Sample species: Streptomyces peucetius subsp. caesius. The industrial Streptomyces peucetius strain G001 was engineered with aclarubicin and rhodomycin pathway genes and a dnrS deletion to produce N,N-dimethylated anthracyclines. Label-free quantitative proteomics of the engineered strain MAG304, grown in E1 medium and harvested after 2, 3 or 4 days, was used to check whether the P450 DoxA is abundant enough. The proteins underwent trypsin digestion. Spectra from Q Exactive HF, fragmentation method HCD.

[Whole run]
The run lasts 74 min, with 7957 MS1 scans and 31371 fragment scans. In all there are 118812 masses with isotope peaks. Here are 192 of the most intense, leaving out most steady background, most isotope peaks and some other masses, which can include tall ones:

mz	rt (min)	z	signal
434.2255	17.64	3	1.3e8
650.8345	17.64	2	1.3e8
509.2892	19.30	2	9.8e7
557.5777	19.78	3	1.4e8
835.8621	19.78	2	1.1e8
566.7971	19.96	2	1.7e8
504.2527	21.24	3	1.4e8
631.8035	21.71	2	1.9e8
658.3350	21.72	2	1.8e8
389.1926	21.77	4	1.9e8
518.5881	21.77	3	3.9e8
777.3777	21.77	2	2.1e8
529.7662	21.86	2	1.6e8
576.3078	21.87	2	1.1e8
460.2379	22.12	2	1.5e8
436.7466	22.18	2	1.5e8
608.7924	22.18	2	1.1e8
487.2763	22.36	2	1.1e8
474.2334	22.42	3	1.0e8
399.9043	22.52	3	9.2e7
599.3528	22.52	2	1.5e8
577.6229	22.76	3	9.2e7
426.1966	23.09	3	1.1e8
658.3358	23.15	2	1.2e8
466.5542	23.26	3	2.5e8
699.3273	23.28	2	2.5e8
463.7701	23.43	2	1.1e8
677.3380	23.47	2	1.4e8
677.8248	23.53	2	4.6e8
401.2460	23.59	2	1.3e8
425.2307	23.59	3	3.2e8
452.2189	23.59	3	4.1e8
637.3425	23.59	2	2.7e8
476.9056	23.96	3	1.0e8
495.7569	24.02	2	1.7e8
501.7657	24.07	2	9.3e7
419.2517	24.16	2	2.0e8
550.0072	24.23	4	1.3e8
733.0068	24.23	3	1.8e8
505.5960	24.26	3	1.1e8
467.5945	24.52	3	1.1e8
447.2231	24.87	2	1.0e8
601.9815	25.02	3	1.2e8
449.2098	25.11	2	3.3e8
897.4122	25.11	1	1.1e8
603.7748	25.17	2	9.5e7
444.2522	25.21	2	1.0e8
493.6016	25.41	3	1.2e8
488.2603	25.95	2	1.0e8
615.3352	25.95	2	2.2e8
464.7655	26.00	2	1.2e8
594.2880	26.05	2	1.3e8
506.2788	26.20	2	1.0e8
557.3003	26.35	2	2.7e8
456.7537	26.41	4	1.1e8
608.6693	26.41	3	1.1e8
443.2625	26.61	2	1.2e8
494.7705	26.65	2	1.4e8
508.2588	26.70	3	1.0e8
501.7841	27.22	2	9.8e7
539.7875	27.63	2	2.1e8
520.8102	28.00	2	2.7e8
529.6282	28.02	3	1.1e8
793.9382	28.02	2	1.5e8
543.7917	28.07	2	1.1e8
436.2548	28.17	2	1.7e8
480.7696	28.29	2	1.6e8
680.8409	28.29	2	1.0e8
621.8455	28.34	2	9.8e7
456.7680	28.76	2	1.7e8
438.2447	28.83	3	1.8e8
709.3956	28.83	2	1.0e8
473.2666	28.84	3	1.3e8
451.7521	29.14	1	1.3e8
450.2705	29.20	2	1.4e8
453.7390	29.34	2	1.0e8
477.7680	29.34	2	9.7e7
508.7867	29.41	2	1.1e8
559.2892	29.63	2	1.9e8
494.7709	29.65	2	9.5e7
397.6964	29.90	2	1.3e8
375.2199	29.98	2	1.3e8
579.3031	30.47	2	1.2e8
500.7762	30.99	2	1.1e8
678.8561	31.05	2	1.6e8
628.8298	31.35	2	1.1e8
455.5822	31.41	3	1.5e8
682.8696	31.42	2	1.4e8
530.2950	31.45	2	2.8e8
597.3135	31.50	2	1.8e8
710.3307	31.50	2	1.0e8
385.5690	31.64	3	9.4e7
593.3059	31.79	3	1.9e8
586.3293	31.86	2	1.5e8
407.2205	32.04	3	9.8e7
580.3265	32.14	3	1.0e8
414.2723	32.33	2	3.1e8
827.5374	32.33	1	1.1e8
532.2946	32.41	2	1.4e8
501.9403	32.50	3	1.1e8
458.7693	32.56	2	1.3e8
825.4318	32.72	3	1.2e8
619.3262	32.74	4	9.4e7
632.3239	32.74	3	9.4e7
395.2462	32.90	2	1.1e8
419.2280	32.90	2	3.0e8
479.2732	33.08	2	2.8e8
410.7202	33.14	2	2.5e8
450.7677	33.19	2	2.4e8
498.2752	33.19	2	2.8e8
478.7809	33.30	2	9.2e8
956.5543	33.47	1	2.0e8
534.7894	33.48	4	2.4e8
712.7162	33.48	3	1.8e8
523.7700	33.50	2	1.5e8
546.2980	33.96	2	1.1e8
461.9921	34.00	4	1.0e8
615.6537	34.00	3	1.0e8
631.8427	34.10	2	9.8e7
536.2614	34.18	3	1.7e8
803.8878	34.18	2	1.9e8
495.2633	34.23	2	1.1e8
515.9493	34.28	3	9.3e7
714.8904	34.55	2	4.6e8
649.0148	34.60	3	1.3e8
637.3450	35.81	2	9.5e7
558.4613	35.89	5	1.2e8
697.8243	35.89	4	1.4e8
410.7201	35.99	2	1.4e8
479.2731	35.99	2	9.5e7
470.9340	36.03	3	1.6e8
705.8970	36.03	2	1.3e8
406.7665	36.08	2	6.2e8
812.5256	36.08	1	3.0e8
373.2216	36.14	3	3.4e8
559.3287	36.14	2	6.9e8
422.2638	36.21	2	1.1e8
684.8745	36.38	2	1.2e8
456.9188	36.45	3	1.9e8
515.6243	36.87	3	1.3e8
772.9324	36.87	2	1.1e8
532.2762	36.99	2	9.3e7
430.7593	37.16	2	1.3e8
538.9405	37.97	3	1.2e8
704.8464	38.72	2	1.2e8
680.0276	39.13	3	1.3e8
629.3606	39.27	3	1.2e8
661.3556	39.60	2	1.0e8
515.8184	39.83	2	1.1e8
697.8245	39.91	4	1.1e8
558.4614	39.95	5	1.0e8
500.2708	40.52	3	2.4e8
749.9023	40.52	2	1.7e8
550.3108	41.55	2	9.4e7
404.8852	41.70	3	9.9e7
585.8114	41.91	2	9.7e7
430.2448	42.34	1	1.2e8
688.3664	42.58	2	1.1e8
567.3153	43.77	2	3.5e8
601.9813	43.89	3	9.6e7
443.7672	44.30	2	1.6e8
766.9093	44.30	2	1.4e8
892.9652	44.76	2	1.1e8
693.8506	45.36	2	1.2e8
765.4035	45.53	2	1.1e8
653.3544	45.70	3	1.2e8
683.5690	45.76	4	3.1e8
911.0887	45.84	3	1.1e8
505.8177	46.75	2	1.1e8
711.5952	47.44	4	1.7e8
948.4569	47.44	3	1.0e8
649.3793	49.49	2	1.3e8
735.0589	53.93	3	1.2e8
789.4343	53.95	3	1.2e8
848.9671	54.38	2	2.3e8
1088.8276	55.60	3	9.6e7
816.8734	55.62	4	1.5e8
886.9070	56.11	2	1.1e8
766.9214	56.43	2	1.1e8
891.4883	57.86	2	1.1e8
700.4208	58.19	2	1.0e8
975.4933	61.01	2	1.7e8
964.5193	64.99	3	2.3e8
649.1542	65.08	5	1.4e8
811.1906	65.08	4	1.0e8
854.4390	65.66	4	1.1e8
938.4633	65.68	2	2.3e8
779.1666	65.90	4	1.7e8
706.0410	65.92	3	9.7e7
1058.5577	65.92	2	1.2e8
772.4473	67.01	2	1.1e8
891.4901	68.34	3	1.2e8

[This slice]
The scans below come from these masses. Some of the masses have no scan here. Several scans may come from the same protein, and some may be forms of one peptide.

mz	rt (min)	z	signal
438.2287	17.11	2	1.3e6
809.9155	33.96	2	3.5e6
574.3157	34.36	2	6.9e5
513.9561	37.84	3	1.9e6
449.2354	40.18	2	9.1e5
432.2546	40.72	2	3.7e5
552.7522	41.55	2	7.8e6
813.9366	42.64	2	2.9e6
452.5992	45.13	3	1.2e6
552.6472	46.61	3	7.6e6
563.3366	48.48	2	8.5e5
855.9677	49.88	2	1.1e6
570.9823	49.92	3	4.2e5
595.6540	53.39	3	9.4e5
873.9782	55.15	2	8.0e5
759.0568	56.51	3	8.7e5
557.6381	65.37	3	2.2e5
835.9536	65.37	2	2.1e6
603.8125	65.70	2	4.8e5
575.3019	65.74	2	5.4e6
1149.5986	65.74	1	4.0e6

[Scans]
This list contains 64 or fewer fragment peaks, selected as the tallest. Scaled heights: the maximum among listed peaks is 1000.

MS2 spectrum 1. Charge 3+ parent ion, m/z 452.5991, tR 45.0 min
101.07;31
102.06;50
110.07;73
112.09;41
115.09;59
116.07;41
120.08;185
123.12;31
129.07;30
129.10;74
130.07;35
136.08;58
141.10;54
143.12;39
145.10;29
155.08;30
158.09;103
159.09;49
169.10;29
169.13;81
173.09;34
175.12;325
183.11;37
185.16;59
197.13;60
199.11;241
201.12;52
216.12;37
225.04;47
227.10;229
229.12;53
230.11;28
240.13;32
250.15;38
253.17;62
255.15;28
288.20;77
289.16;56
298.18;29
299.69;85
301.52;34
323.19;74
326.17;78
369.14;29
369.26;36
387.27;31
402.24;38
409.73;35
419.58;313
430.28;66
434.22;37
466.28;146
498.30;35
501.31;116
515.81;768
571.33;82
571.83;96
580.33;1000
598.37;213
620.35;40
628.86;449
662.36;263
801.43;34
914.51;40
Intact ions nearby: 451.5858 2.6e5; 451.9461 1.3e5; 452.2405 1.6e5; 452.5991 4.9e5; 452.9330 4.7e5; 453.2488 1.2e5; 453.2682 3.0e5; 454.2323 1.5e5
Interpreted peaks: 580.33 is y10++, 515.81 is y9++, 628.86 is y11++, 175.12 is y1+, 419.58 is y11+++, 662.36 is y6+, 199.11 is int(PE-CO), 227.10 is int(PE), 466.28 is y8++, 158.09 is y1-NH3+, 571.83 is y10-NH3++, 571.33 is y10-H2O++, 169.13 is a2+, 326.17 is b3+, 197.13 is b2+, 136.08 is imm Y, 289.16 is y3+, 229.12 is int(EV), 201.12 is int(EV-CO), 102.06 is imm E, 112.09 is imm R-NH3, 620.35 is y11-NH3++, 914.51 is y8-NH3+, 402.24 is y4+, 369.26 is int(VLR), 498.30 is int(EVLR), 409.73 is y7++, 801.43 is y7-NH3+
Ranked matches:
* VPEVLRPYLGGR [0.99]

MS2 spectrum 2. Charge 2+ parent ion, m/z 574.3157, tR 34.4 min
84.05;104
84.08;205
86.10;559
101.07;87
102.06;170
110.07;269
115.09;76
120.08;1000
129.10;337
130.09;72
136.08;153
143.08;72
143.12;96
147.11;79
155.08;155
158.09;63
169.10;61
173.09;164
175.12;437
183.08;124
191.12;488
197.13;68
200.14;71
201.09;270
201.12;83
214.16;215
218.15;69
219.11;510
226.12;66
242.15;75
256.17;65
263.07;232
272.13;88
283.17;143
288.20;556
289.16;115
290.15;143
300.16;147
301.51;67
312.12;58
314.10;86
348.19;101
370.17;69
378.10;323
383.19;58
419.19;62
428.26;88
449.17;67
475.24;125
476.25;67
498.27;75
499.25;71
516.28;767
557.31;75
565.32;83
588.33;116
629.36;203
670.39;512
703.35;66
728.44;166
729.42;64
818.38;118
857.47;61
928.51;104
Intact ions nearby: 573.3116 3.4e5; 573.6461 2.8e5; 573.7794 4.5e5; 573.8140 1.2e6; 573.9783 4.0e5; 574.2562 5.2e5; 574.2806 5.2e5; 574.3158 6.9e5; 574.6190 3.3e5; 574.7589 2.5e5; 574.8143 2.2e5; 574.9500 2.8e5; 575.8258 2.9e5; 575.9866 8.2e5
Interpreted peaks: 120.08 is imm F, 516.28 is y5+, 86.10 is imm L/I, 219.11 is b2+, 191.12 is a2+, 129.10 is y1-H2O+, 84.08 is imm K-NH3, 629.36 is y6+, 102.06 is imm E, 728.44 is y7+, 300.16 is int(AEV), 290.15 is b3+, 928.51 is y9+, 84.05 is imm E-H2O, 348.19 is y3+, 272.13 is int(AAE), 147.11 is y1+, 498.27 is y5-H2O+, 130.09 is y1-NH3+, 499.25 is y5-NH3+, 370.17 is int(PANS), 419.19 is b4+
Ranked matches:
* FAAEVLPANSK isolated at M+1 [0.99]

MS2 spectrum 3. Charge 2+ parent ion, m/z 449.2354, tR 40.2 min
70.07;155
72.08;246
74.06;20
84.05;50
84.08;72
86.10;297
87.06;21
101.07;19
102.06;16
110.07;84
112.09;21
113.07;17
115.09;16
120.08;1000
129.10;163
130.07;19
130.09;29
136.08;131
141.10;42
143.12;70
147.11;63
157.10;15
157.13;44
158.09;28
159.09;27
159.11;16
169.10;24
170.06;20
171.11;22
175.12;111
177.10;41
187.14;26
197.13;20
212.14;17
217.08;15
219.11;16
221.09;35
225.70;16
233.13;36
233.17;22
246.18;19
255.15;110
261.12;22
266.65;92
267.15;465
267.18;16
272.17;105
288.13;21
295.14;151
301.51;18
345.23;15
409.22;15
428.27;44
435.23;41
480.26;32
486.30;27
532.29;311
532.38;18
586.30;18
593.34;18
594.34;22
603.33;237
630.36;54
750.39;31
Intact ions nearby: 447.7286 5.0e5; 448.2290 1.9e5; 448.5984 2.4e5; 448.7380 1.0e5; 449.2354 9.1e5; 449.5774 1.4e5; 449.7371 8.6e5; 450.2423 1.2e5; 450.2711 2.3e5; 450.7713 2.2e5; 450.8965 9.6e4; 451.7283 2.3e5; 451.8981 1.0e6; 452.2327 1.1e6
Interpreted peaks: 120.08 is imm F, 267.15 is a2+, 532.29 is y4+, 603.33 is y5+, 70.07 is imm P, 295.14 is b2+, 136.08 is imm Y, 175.12 is y1+, 255.15 is y2-NH3+, 272.17 is y2+, 266.65 is y4++, 141.10 is int(AP-CO), 435.23 is y3+, 233.13 is int(PY-CO), 750.39 is y6+, 158.09 is y1-NH3+, 169.10 is int(AP), 261.12 is int(PY), 112.09 is imm R-NH3, 586.30 is y5-NH3+, 219.11 is int(FA)
Ranked matches:
* FFAPYPR [0.99]

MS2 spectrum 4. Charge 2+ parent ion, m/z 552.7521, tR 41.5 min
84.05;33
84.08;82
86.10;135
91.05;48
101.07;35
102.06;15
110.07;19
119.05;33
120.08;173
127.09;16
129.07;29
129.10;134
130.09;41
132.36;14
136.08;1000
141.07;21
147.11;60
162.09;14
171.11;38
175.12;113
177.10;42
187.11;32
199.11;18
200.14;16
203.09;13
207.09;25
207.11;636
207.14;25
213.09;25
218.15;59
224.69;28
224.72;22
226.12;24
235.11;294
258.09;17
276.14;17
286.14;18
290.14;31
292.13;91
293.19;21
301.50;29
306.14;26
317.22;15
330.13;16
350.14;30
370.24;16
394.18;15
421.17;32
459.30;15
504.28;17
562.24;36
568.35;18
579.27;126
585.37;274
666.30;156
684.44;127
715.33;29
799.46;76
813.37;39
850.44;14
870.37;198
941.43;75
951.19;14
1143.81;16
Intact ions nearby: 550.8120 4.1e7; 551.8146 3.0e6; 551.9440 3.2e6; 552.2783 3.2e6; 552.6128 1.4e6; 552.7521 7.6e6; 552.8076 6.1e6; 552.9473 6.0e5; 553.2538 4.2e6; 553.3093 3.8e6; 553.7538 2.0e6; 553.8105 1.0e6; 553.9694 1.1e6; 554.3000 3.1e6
Interpreted peaks: 136.08 is imm Y, 207.11 is a2+, 235.11 is b2+, 120.08 is imm F, 666.30 is y5+, 579.27 is y4+, 175.12 is y1+, 292.13 is b3+, 941.43 is y8+, 813.37 is y6+, 562.24 is y4-NH3+, 101.07 is int(AG-CO), 290.14 is y4++, 129.07 is int(AG), 276.14 is int(AGF), 258.09 is int(PC[+57.0215])
Ranked matches:
* YAGFSPC[+57.0215]FR [0.99]
Likely interfering peptide: AYADVPTLVR [z=2] - 306.14 is b3+, 421.17 is b4+, 585.37 is y5+, 684.44 is y6+, 799.46 is y7+

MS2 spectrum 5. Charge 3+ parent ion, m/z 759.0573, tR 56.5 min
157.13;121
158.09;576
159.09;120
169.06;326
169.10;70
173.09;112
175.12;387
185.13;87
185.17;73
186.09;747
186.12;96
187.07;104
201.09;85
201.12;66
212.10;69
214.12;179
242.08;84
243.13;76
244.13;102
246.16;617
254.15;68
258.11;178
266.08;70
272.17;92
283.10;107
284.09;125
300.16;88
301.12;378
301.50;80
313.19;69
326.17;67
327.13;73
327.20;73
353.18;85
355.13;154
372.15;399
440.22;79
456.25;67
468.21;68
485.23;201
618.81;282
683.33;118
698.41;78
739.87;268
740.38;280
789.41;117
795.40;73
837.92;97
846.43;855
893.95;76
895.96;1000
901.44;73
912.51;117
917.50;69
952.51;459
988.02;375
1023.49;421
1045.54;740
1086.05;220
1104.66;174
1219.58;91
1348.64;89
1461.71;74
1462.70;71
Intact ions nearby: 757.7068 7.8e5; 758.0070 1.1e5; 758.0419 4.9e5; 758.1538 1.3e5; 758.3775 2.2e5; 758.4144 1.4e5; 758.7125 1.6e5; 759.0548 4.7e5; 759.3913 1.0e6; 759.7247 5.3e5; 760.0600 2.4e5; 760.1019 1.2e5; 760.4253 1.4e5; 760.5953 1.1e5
Interpreted peaks: 895.96 is y16++, 846.43 is y15++, 186.09 is b2+, 1045.54 is y19++, 246.16 is y2+, 158.09 is a2+, 952.51 is y17++, 1023.49 is y9+, 372.15 is b4+, 175.12 is y1+, 301.12 is b3+, 988.02 is y18++, 169.06 is b2-NH3+, 618.81 is y11++, 740.38 is y13++ M+1, 739.87 is y13++, 485.23 is b5+, 214.12 is int(VN), 258.11 is int(ADA), 355.13 is b4-NH3+, 284.09 is b3-NH3+, 157.13 is int(AL-CO), 683.33 is y12++, 789.41 is y14++, 173.09 is int(EA-CO), 283.10 is b3-H2O+, 187.07 is int(AD), 837.92 is y15-NH3++, 186.12 is int(VN-CO), 1219.58 is y11-NH3+, 1348.64 is y12-NH3+, 300.16 is int(DAL), 185.13 is int(AL), 201.09 is int(EA), 243.13 is int(LE), 1461.71 is y13-NH3+, 795.40 is y7+, 327.20 is int(LVN), 313.19 is int(VNV), 468.21 is b5-NH3+, 201.12 is int(VT)
Ranked matches:
* NADALVNVLEGRPMYVTGEAR [0.99]

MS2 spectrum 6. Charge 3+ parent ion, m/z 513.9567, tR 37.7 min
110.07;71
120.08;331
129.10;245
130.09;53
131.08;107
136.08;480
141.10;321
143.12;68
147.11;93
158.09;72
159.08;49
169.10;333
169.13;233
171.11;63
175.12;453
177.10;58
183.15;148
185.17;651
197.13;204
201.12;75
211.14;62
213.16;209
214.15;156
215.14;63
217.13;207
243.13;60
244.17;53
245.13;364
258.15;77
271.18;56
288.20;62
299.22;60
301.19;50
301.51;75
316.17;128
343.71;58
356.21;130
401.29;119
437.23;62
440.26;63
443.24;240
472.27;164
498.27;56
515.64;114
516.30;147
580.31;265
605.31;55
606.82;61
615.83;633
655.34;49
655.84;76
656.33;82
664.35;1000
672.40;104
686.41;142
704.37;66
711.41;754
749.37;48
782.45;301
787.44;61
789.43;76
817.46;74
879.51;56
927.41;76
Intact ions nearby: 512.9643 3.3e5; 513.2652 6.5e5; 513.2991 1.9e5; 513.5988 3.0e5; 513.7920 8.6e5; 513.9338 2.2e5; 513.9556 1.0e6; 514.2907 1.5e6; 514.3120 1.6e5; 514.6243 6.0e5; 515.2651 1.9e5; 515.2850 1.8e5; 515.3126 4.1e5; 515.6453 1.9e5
Interpreted peaks: 664.35 is y12++, 185.17 is a2+, 615.83 is y11++, 175.12 is y1+, 580.31 is y10++, 443.24 is y12+++, 213.16 is b2+, 472.27 is y8++, 401.29 is y3+, 672.40 is y6+, 655.84 is y12-NH3++, 158.09 is y1-NH3+, 288.20 is y2+, 606.82 is y11-H2O++, 787.44 is y7+, 271.18 is y2-NH3+, 301.19 is y5++, 655.34 is y12-H2O++
Ranked matches:
* LVPATDRDAAELIR [0.99]
Likely interfering peptide: FPAPVPVGSR [z=2] - 245.13 is b2+, 316.17 is b3+, 711.41 is y7+, 782.45 is y8+, 879.51 is y9+

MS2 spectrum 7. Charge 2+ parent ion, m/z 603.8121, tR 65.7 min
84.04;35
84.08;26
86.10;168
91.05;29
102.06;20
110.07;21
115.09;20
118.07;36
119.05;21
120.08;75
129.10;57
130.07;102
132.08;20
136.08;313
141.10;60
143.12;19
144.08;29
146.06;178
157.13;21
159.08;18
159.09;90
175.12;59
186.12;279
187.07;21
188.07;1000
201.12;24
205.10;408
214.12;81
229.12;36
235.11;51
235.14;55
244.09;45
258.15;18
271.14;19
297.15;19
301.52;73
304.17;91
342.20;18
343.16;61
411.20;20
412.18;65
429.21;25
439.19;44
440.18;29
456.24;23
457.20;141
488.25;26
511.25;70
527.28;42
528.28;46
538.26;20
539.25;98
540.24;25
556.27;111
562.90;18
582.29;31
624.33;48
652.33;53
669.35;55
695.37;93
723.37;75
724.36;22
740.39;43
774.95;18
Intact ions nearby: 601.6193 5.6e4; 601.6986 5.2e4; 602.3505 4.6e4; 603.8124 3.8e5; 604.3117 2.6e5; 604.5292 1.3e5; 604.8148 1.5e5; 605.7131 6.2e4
Interpreted peaks: 205.10 is y1+, 136.08 is imm Y, 186.12 is a2+, 86.10 is imm L/I, 457.20 is b5+, 556.27 is b6+, 304.17 is y2+, 159.09 is imm W, 214.12 is b2+, 343.16 is int(VGGE), 669.35 is b7+, 528.28 is a6+, 244.09 is int(GGE), 439.19 is b5-H2O+, 740.39 is b8+, 84.04 is imm E-H2O, 429.21 is a5+, 538.26 is y4+, 102.06 is imm E, 271.14 is b3+, 342.20 is int(EVL)
Ranked matches:
* [+57.0215]-GVGGEVLAYVW [0.60]
* GVGGE[+57.0215]VLAYVW [0.10]
* anything else [0.30]
Too few site-determining ions to place the modification firmly.

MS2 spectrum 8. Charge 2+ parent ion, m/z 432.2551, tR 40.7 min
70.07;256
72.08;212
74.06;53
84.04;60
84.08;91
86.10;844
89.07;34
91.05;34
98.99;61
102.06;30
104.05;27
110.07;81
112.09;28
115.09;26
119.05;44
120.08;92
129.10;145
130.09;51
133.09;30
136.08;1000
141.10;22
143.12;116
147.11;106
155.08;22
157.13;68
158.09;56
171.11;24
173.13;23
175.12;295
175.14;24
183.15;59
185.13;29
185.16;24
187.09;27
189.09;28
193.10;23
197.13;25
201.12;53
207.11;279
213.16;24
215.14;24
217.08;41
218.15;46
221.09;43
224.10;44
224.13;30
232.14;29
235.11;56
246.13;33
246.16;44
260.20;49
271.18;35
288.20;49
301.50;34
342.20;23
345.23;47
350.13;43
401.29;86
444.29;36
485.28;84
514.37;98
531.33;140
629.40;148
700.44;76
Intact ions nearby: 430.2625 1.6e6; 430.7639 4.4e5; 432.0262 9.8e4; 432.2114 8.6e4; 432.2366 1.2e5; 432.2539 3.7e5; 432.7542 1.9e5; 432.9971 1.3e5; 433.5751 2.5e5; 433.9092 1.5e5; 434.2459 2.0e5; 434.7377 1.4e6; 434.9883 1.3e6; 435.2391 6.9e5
Interpreted peaks: 136.08 is imm Y, 86.10 is imm L/I, 175.12 is y1+, 207.11 is a2+, 629.40 is y5+, 514.37 is y4+, 401.29 is y3+, 700.44 is y6+, 158.09 is y1-NH3+, 235.11 is b2+, 288.20 is y2+, 350.13 is b3+, 271.18 is y2-NH3+, 112.09 is imm R-NH3, 342.20 is int(DIL)
Ranked matches:
* YADILIR [0.99]

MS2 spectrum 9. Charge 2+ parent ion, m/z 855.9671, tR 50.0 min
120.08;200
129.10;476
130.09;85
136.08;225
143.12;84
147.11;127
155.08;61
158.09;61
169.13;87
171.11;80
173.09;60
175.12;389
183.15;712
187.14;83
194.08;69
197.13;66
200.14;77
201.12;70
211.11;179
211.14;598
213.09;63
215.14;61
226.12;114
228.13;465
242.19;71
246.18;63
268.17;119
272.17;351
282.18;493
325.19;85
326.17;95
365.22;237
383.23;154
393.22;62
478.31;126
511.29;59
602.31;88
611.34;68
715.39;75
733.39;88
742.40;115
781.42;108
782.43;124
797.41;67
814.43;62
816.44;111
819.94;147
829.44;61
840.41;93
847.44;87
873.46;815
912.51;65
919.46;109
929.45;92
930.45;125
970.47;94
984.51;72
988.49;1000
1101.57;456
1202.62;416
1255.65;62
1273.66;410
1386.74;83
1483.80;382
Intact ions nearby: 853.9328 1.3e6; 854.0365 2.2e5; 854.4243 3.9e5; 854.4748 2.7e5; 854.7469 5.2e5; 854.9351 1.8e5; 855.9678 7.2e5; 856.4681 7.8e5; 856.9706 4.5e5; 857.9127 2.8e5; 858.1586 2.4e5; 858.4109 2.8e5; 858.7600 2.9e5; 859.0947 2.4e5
Interpreted peaks: 988.49 is y9+, 873.46 is y8+, 183.15 is int(PL-CO), 211.14 is int(PL), 282.18 is int(PLA), 228.13 is b2+, 1101.57 is y10+, 1202.62 is y11+, 1273.66 is y12+, 175.12 is y1+, 1483.80 is y14+, 272.17 is y2+, 211.11 is b2-NH3+, 383.23 is int(PLAT), 268.17 is int(AVP), 742.40 is y14++, 226.12 is int(QP), 816.44 is y7+, 970.47 is y9-H2O+, 602.31 is y5+, 169.13 is int(VP-CO), 325.19 is b3+, 143.12 is int(AV-CO), 1386.74 is y13+, 187.14 is int(TL-CO), 171.11 is int(AV), 200.14 is a2+, 715.39 is y6+, 611.34 is int(PLATLN[+0.9840]), 197.13 is int(VP), 1255.65 is y12-H2O+, 158.09 is y1-NH3+, 155.08 is int(AT-H2O), 215.14 is int(TL), 173.09 is int(AT)
Ranked matches:
* VQPLATLN[+0.9840]GTLC[+57.0215]AVPR [0.99]

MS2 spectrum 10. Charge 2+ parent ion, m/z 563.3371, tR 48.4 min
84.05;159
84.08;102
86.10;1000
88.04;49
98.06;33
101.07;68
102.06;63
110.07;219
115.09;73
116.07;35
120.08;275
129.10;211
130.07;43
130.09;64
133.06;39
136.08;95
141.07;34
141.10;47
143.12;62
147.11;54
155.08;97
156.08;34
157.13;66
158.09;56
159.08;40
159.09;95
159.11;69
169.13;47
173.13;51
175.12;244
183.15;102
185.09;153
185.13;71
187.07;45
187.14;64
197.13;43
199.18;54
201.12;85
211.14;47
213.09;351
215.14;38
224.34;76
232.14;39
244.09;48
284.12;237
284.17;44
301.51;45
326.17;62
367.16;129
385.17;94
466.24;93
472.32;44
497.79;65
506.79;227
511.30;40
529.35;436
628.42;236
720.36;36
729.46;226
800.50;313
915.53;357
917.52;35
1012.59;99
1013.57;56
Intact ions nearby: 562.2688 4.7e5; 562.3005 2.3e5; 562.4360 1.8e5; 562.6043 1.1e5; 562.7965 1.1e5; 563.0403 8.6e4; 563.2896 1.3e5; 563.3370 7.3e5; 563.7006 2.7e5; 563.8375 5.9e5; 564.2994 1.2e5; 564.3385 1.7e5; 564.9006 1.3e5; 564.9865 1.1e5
Interpreted peaks: 86.10 is imm L/I, 529.35 is y5+, 915.53 is y9+, 213.09 is int(PD), 800.50 is y8+, 175.12 is y1+, 284.12 is int(PDA), 628.42 is y6+, 506.79 is y10++, 729.46 is y7+, 185.09 is int(PD-CO), 183.15 is a2+, 1012.59 is y10+, 385.17 is int(PDAT), 201.12 is int(TV), 185.13 is int(AL), 157.13 is int(AL-CO), 497.79 is y10-H2O++, 326.17 is b3+, 158.09 is y1-NH3+, 173.13 is int(TV-CO), 88.04 is imm D, 211.14 is b2+, 187.07 is int(DA), 472.32 is y4+, 159.08 is int(DA-CO)
Ranked matches:
* IPDATVGALLR [0.99]

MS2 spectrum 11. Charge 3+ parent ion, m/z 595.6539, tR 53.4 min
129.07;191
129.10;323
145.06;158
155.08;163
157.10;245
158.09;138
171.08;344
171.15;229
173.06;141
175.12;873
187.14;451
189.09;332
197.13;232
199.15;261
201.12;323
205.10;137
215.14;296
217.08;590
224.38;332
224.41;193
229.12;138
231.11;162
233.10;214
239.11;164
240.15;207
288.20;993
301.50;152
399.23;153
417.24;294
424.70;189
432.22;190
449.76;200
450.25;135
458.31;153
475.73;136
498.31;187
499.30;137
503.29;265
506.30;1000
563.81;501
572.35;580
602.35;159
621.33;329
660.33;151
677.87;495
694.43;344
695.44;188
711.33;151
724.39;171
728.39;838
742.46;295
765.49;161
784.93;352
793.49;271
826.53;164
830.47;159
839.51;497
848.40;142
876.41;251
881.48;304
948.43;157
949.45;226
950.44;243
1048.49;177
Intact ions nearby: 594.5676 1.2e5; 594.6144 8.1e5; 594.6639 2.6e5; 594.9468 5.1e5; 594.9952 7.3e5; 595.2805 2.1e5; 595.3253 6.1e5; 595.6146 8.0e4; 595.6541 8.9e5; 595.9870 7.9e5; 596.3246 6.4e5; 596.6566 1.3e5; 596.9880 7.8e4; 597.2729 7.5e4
Interpreted peaks: 506.30 is y8++, 288.20 is y2+, 175.12 is y1+, 728.39 is y12++, 217.08 is b2+, 563.81 is y9++, 677.87 is y11++, 187.14 is int(IT-CO), 784.93 is y13++, 189.09 is a2+, 621.33 is y10++, 201.12 is int(DI-CO), 881.48 is y7-NH3+, 215.14 is int(IT), 417.24 is y3+, 197.13 is int(IT-H2O), 449.76 is y7++, 724.39 is int(PIRDEL), 399.23 is y3-H2O+, 229.12 is int(DI), 158.09 is y1-NH3+
Ranked matches:
* TDITIDDLPIRDELR [0.99]

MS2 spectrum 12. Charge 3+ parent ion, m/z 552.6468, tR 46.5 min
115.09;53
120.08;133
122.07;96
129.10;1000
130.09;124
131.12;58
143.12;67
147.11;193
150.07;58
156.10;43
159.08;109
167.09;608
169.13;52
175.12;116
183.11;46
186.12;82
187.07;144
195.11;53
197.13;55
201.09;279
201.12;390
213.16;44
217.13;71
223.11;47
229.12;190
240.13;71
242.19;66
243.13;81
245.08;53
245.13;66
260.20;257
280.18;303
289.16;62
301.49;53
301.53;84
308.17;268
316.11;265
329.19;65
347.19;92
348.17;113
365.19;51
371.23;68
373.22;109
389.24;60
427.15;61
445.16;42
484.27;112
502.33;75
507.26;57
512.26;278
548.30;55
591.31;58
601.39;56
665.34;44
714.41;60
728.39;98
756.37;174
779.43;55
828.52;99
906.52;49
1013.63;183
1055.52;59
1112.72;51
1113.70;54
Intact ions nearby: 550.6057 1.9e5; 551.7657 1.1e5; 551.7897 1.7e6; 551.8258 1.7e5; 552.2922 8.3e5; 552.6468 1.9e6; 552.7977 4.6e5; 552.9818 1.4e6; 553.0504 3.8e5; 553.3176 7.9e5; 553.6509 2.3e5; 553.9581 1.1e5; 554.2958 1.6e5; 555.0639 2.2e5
Interpreted peaks: 129.10 is y1-H2O+, 201.12 is a2+, 316.11 is int(EDA), 260.20 is y2+, 147.11 is y1+, 229.12 is b2+, 1013.63 is y9+, 130.09 is y1-NH3+, 828.52 is y7+, 502.33 is y4+, 371.23 is y3-H2O+, 242.19 is y2-H2O+, 714.41 is y13++, 389.24 is y3+, 1055.52 is b10+, 601.39 is y5+, 1112.72 is y10+, 445.16 is int(EDAE)
Ranked matches:
* VEDAEVGKNLVLELK [0.99]

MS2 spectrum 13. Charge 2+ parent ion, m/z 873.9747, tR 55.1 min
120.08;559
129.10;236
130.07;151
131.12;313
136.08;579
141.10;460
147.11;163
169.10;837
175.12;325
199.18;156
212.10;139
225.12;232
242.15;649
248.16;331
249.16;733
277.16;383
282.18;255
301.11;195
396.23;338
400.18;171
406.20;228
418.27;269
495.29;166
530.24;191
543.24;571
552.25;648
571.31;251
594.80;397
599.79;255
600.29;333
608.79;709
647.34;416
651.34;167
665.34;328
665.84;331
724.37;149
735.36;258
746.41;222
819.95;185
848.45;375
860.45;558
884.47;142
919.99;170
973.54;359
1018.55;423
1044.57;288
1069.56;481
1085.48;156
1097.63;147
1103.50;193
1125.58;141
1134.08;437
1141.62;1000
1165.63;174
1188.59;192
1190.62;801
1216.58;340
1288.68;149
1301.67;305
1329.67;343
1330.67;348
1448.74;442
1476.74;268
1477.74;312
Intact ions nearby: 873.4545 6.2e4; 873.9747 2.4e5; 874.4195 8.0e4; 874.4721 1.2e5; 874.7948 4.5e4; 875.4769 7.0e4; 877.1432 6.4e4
Interpreted peaks: 120.08 is imm F, 1018.55 is y10+, 848.45 is y8+, 175.12 is y1+, 735.36 is y7+, 1165.63 is y11+, 495.29 is b5+, 199.18 is a2+
Ranked matches:
* IIGPNSFGIISTSDAVR [0.90]

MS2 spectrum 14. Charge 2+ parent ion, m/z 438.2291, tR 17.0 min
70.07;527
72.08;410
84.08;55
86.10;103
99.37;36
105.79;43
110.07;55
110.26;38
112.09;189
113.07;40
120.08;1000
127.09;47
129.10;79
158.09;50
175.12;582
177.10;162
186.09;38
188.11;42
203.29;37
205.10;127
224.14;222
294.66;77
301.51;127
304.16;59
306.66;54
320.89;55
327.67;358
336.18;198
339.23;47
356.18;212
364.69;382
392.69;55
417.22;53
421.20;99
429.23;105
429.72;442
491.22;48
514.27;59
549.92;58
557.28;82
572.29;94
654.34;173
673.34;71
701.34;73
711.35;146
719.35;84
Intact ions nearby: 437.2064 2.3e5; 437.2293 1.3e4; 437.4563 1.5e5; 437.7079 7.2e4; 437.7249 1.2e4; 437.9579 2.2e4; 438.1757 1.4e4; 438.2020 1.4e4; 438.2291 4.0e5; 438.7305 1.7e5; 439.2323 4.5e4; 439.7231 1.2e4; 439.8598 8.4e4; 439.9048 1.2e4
Interpreted peaks: 120.08 is imm F, 175.12 is y1+, 70.07 is imm P, 429.72 is prec-NH3++, 364.69 is y6++, 327.67 is y5-NH3++, 356.18 is y6-NH3++, 336.18 is y5++, 112.09 is imm R-NH3, 654.34 is y5-NH3+, 177.10 is a2+, 711.35 is y6-NH3+, 205.10 is b2+, 429.23 is prec-H2O++, 572.29 is b5+, 557.28 is y4-NH3+, 701.34 is b6+, 673.34 is a6+, 304.16 is y2+, 158.09 is y1-NH3+
Ranked matches:
* FGPNRER [0.80]
* anything else [0.20]

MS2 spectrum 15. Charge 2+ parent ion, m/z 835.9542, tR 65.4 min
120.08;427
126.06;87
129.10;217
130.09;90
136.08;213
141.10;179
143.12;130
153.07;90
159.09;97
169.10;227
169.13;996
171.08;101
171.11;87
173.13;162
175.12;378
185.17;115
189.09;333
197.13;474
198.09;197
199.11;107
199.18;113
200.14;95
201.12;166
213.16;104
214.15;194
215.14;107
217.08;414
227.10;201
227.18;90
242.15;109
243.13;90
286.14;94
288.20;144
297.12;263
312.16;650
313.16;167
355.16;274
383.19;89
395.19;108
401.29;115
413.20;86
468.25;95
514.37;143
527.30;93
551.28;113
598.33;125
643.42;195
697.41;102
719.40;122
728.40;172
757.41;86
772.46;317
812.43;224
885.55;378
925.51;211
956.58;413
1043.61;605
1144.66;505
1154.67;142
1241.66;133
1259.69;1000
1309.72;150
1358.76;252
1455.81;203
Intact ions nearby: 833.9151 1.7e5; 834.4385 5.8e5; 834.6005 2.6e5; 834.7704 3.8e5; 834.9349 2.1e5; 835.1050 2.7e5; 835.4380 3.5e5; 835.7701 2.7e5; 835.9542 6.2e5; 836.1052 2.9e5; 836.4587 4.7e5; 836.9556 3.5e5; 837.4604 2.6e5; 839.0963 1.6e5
Interpreted peaks: 1259.69 is y11+, 312.16 is int(PVD), 1043.61 is y9+, 1144.66 is y10+, 956.58 is y8+, 175.12 is y1+, 885.55 is y7+, 772.46 is y6+, 1358.76 is y12+, 1455.81 is y13+, 198.09 is b3-H2O+, 643.42 is y5+, 728.40 is y13++, 313.16 is b4+, 288.20 is y2+, 514.37 is y4+, 719.40 is y13-H2O++, 401.29 is y3+, 383.19 is int(APVD), 413.20 is int(PVDT)
Ranked matches:
* GSAPVDTSALEELLLR [0.99]
Likely interfering peptide: SEEPAPEQLTIGDLVIDVAGHSVK [z=3] - 217.08 is b2+, 527.30 is y5+, 598.33 is y6+, 812.43 is y8+, 925.51 is y9+, 1309.72 is y13+

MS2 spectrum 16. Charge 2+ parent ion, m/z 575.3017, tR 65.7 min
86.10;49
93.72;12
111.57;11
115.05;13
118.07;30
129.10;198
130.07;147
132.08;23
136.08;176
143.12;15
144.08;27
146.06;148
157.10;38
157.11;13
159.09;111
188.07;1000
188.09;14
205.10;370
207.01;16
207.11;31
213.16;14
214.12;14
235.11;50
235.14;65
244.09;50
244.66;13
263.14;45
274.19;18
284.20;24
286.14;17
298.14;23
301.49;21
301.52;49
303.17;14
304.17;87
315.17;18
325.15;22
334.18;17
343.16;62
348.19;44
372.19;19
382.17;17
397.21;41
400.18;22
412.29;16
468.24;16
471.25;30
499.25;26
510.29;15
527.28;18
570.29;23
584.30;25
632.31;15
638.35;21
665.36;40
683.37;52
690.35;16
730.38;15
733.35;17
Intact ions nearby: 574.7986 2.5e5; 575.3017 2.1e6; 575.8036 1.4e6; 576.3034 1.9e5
Interpreted peaks: 205.10 is y1+, 129.10 is a2+, 136.08 is imm Y, 159.09 is imm W, 304.17 is y2+, 343.16 is int(VGGE), 683.37 is b8+, 244.09 is int(GGE), 86.10 is imm L/I, 348.19 is int(LAY), 665.36 is b8-H2O+, 157.10 is b2+, 471.25 is a6+, 499.25 is b6+, 284.20 is int(VLA), 400.18 is b5+, 372.19 is a5+, 382.17 is b5-H2O+, 286.14 is int(GEV), 334.18 is int(AYV), 214.12 is b3+
Ranked matches:
* GVGGEVLAYVW [0.95]

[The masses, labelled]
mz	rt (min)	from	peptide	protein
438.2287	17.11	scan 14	FGPNRER (uncertain)	rpsH, if the peptide is right
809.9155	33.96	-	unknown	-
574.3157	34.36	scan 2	FAAEVLPANSK isolated at M+1	GNAT family N-acetyltransferase (A0ABY6ID49)
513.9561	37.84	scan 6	LVPATDRDAAELIR	GNAT family N-acetyltransferase (A0ABY6ID49)
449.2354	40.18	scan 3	FFAPYPR	GNAT family N-acetyltransferase (A0ABY6ID49)
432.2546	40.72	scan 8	YADILIR	-
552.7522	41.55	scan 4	YAGFSPC[+57.0215]FR	serS
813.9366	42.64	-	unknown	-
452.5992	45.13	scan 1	VPEVLRPYLGGR	serS
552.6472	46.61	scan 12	VEDAEVGKNLVLELK	rpsH
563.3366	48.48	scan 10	IPDATVGALLR	GNAT family N-acetyltransferase (A0ABY6ID49)
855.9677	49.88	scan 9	VQPLATLN[+0.9840]GTLC[+57.0215]AVPR	serS
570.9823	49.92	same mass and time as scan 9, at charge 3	VQPLATLN[+0.9840]GTLC[+57.0215]AVPR	serS
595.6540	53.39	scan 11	TDITIDDLPIRDELR	-
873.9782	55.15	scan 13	IIGPNSFGIISTSDAVR	GNAT family N-acetyltransferase (A0ABY6ID49)
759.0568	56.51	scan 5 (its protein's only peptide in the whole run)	NADALVNVLEGRPMYVTGEAR	Maleylpyruvate isomerase family mycothiol-dependent enzyme (A0ABY6I3P4) (rests on one peptide)
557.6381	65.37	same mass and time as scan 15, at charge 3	GSAPVDTSALEELLLR	GNAT family N-acetyltransferase (A0ABY6ID49)
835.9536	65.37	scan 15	GSAPVDTSALEELLLR	GNAT family N-acetyltransferase (A0ABY6ID49)
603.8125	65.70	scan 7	[+57.0215]-GVGGEVLAYVW (uncertain)	rpsH, if the peptide is right
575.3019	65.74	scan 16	GVGGEVLAYVW	rpsH
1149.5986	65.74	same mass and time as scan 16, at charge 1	GVGGEVLAYVW	rpsH

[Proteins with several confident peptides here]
- Scans 1, 4 and 9: 3 peptides of Serine--tRNA ligase (serS, A0ABY6I898). These scans cover residues 253-261, 373-388 and 406-417 of its 425 residues.
- Scans 2, 3, 6, 10, 13 and 15: 6 peptides of GNAT family N-acetyltransferase (OGH68_27920, A0ABY6ID49). These scans cover residues 54-60, 146-156, 332-348, 466-476, 894-907 and 920-935 of its 987 residues.
- Scans 12 and 16: 2 peptides of Small ribosomal subunit protein uS8 (rpsH, A0ABY6IA48). These scans cover residues 51-65 and 122-132 of its 132 residues. Scans 7 and 14 may belong here too.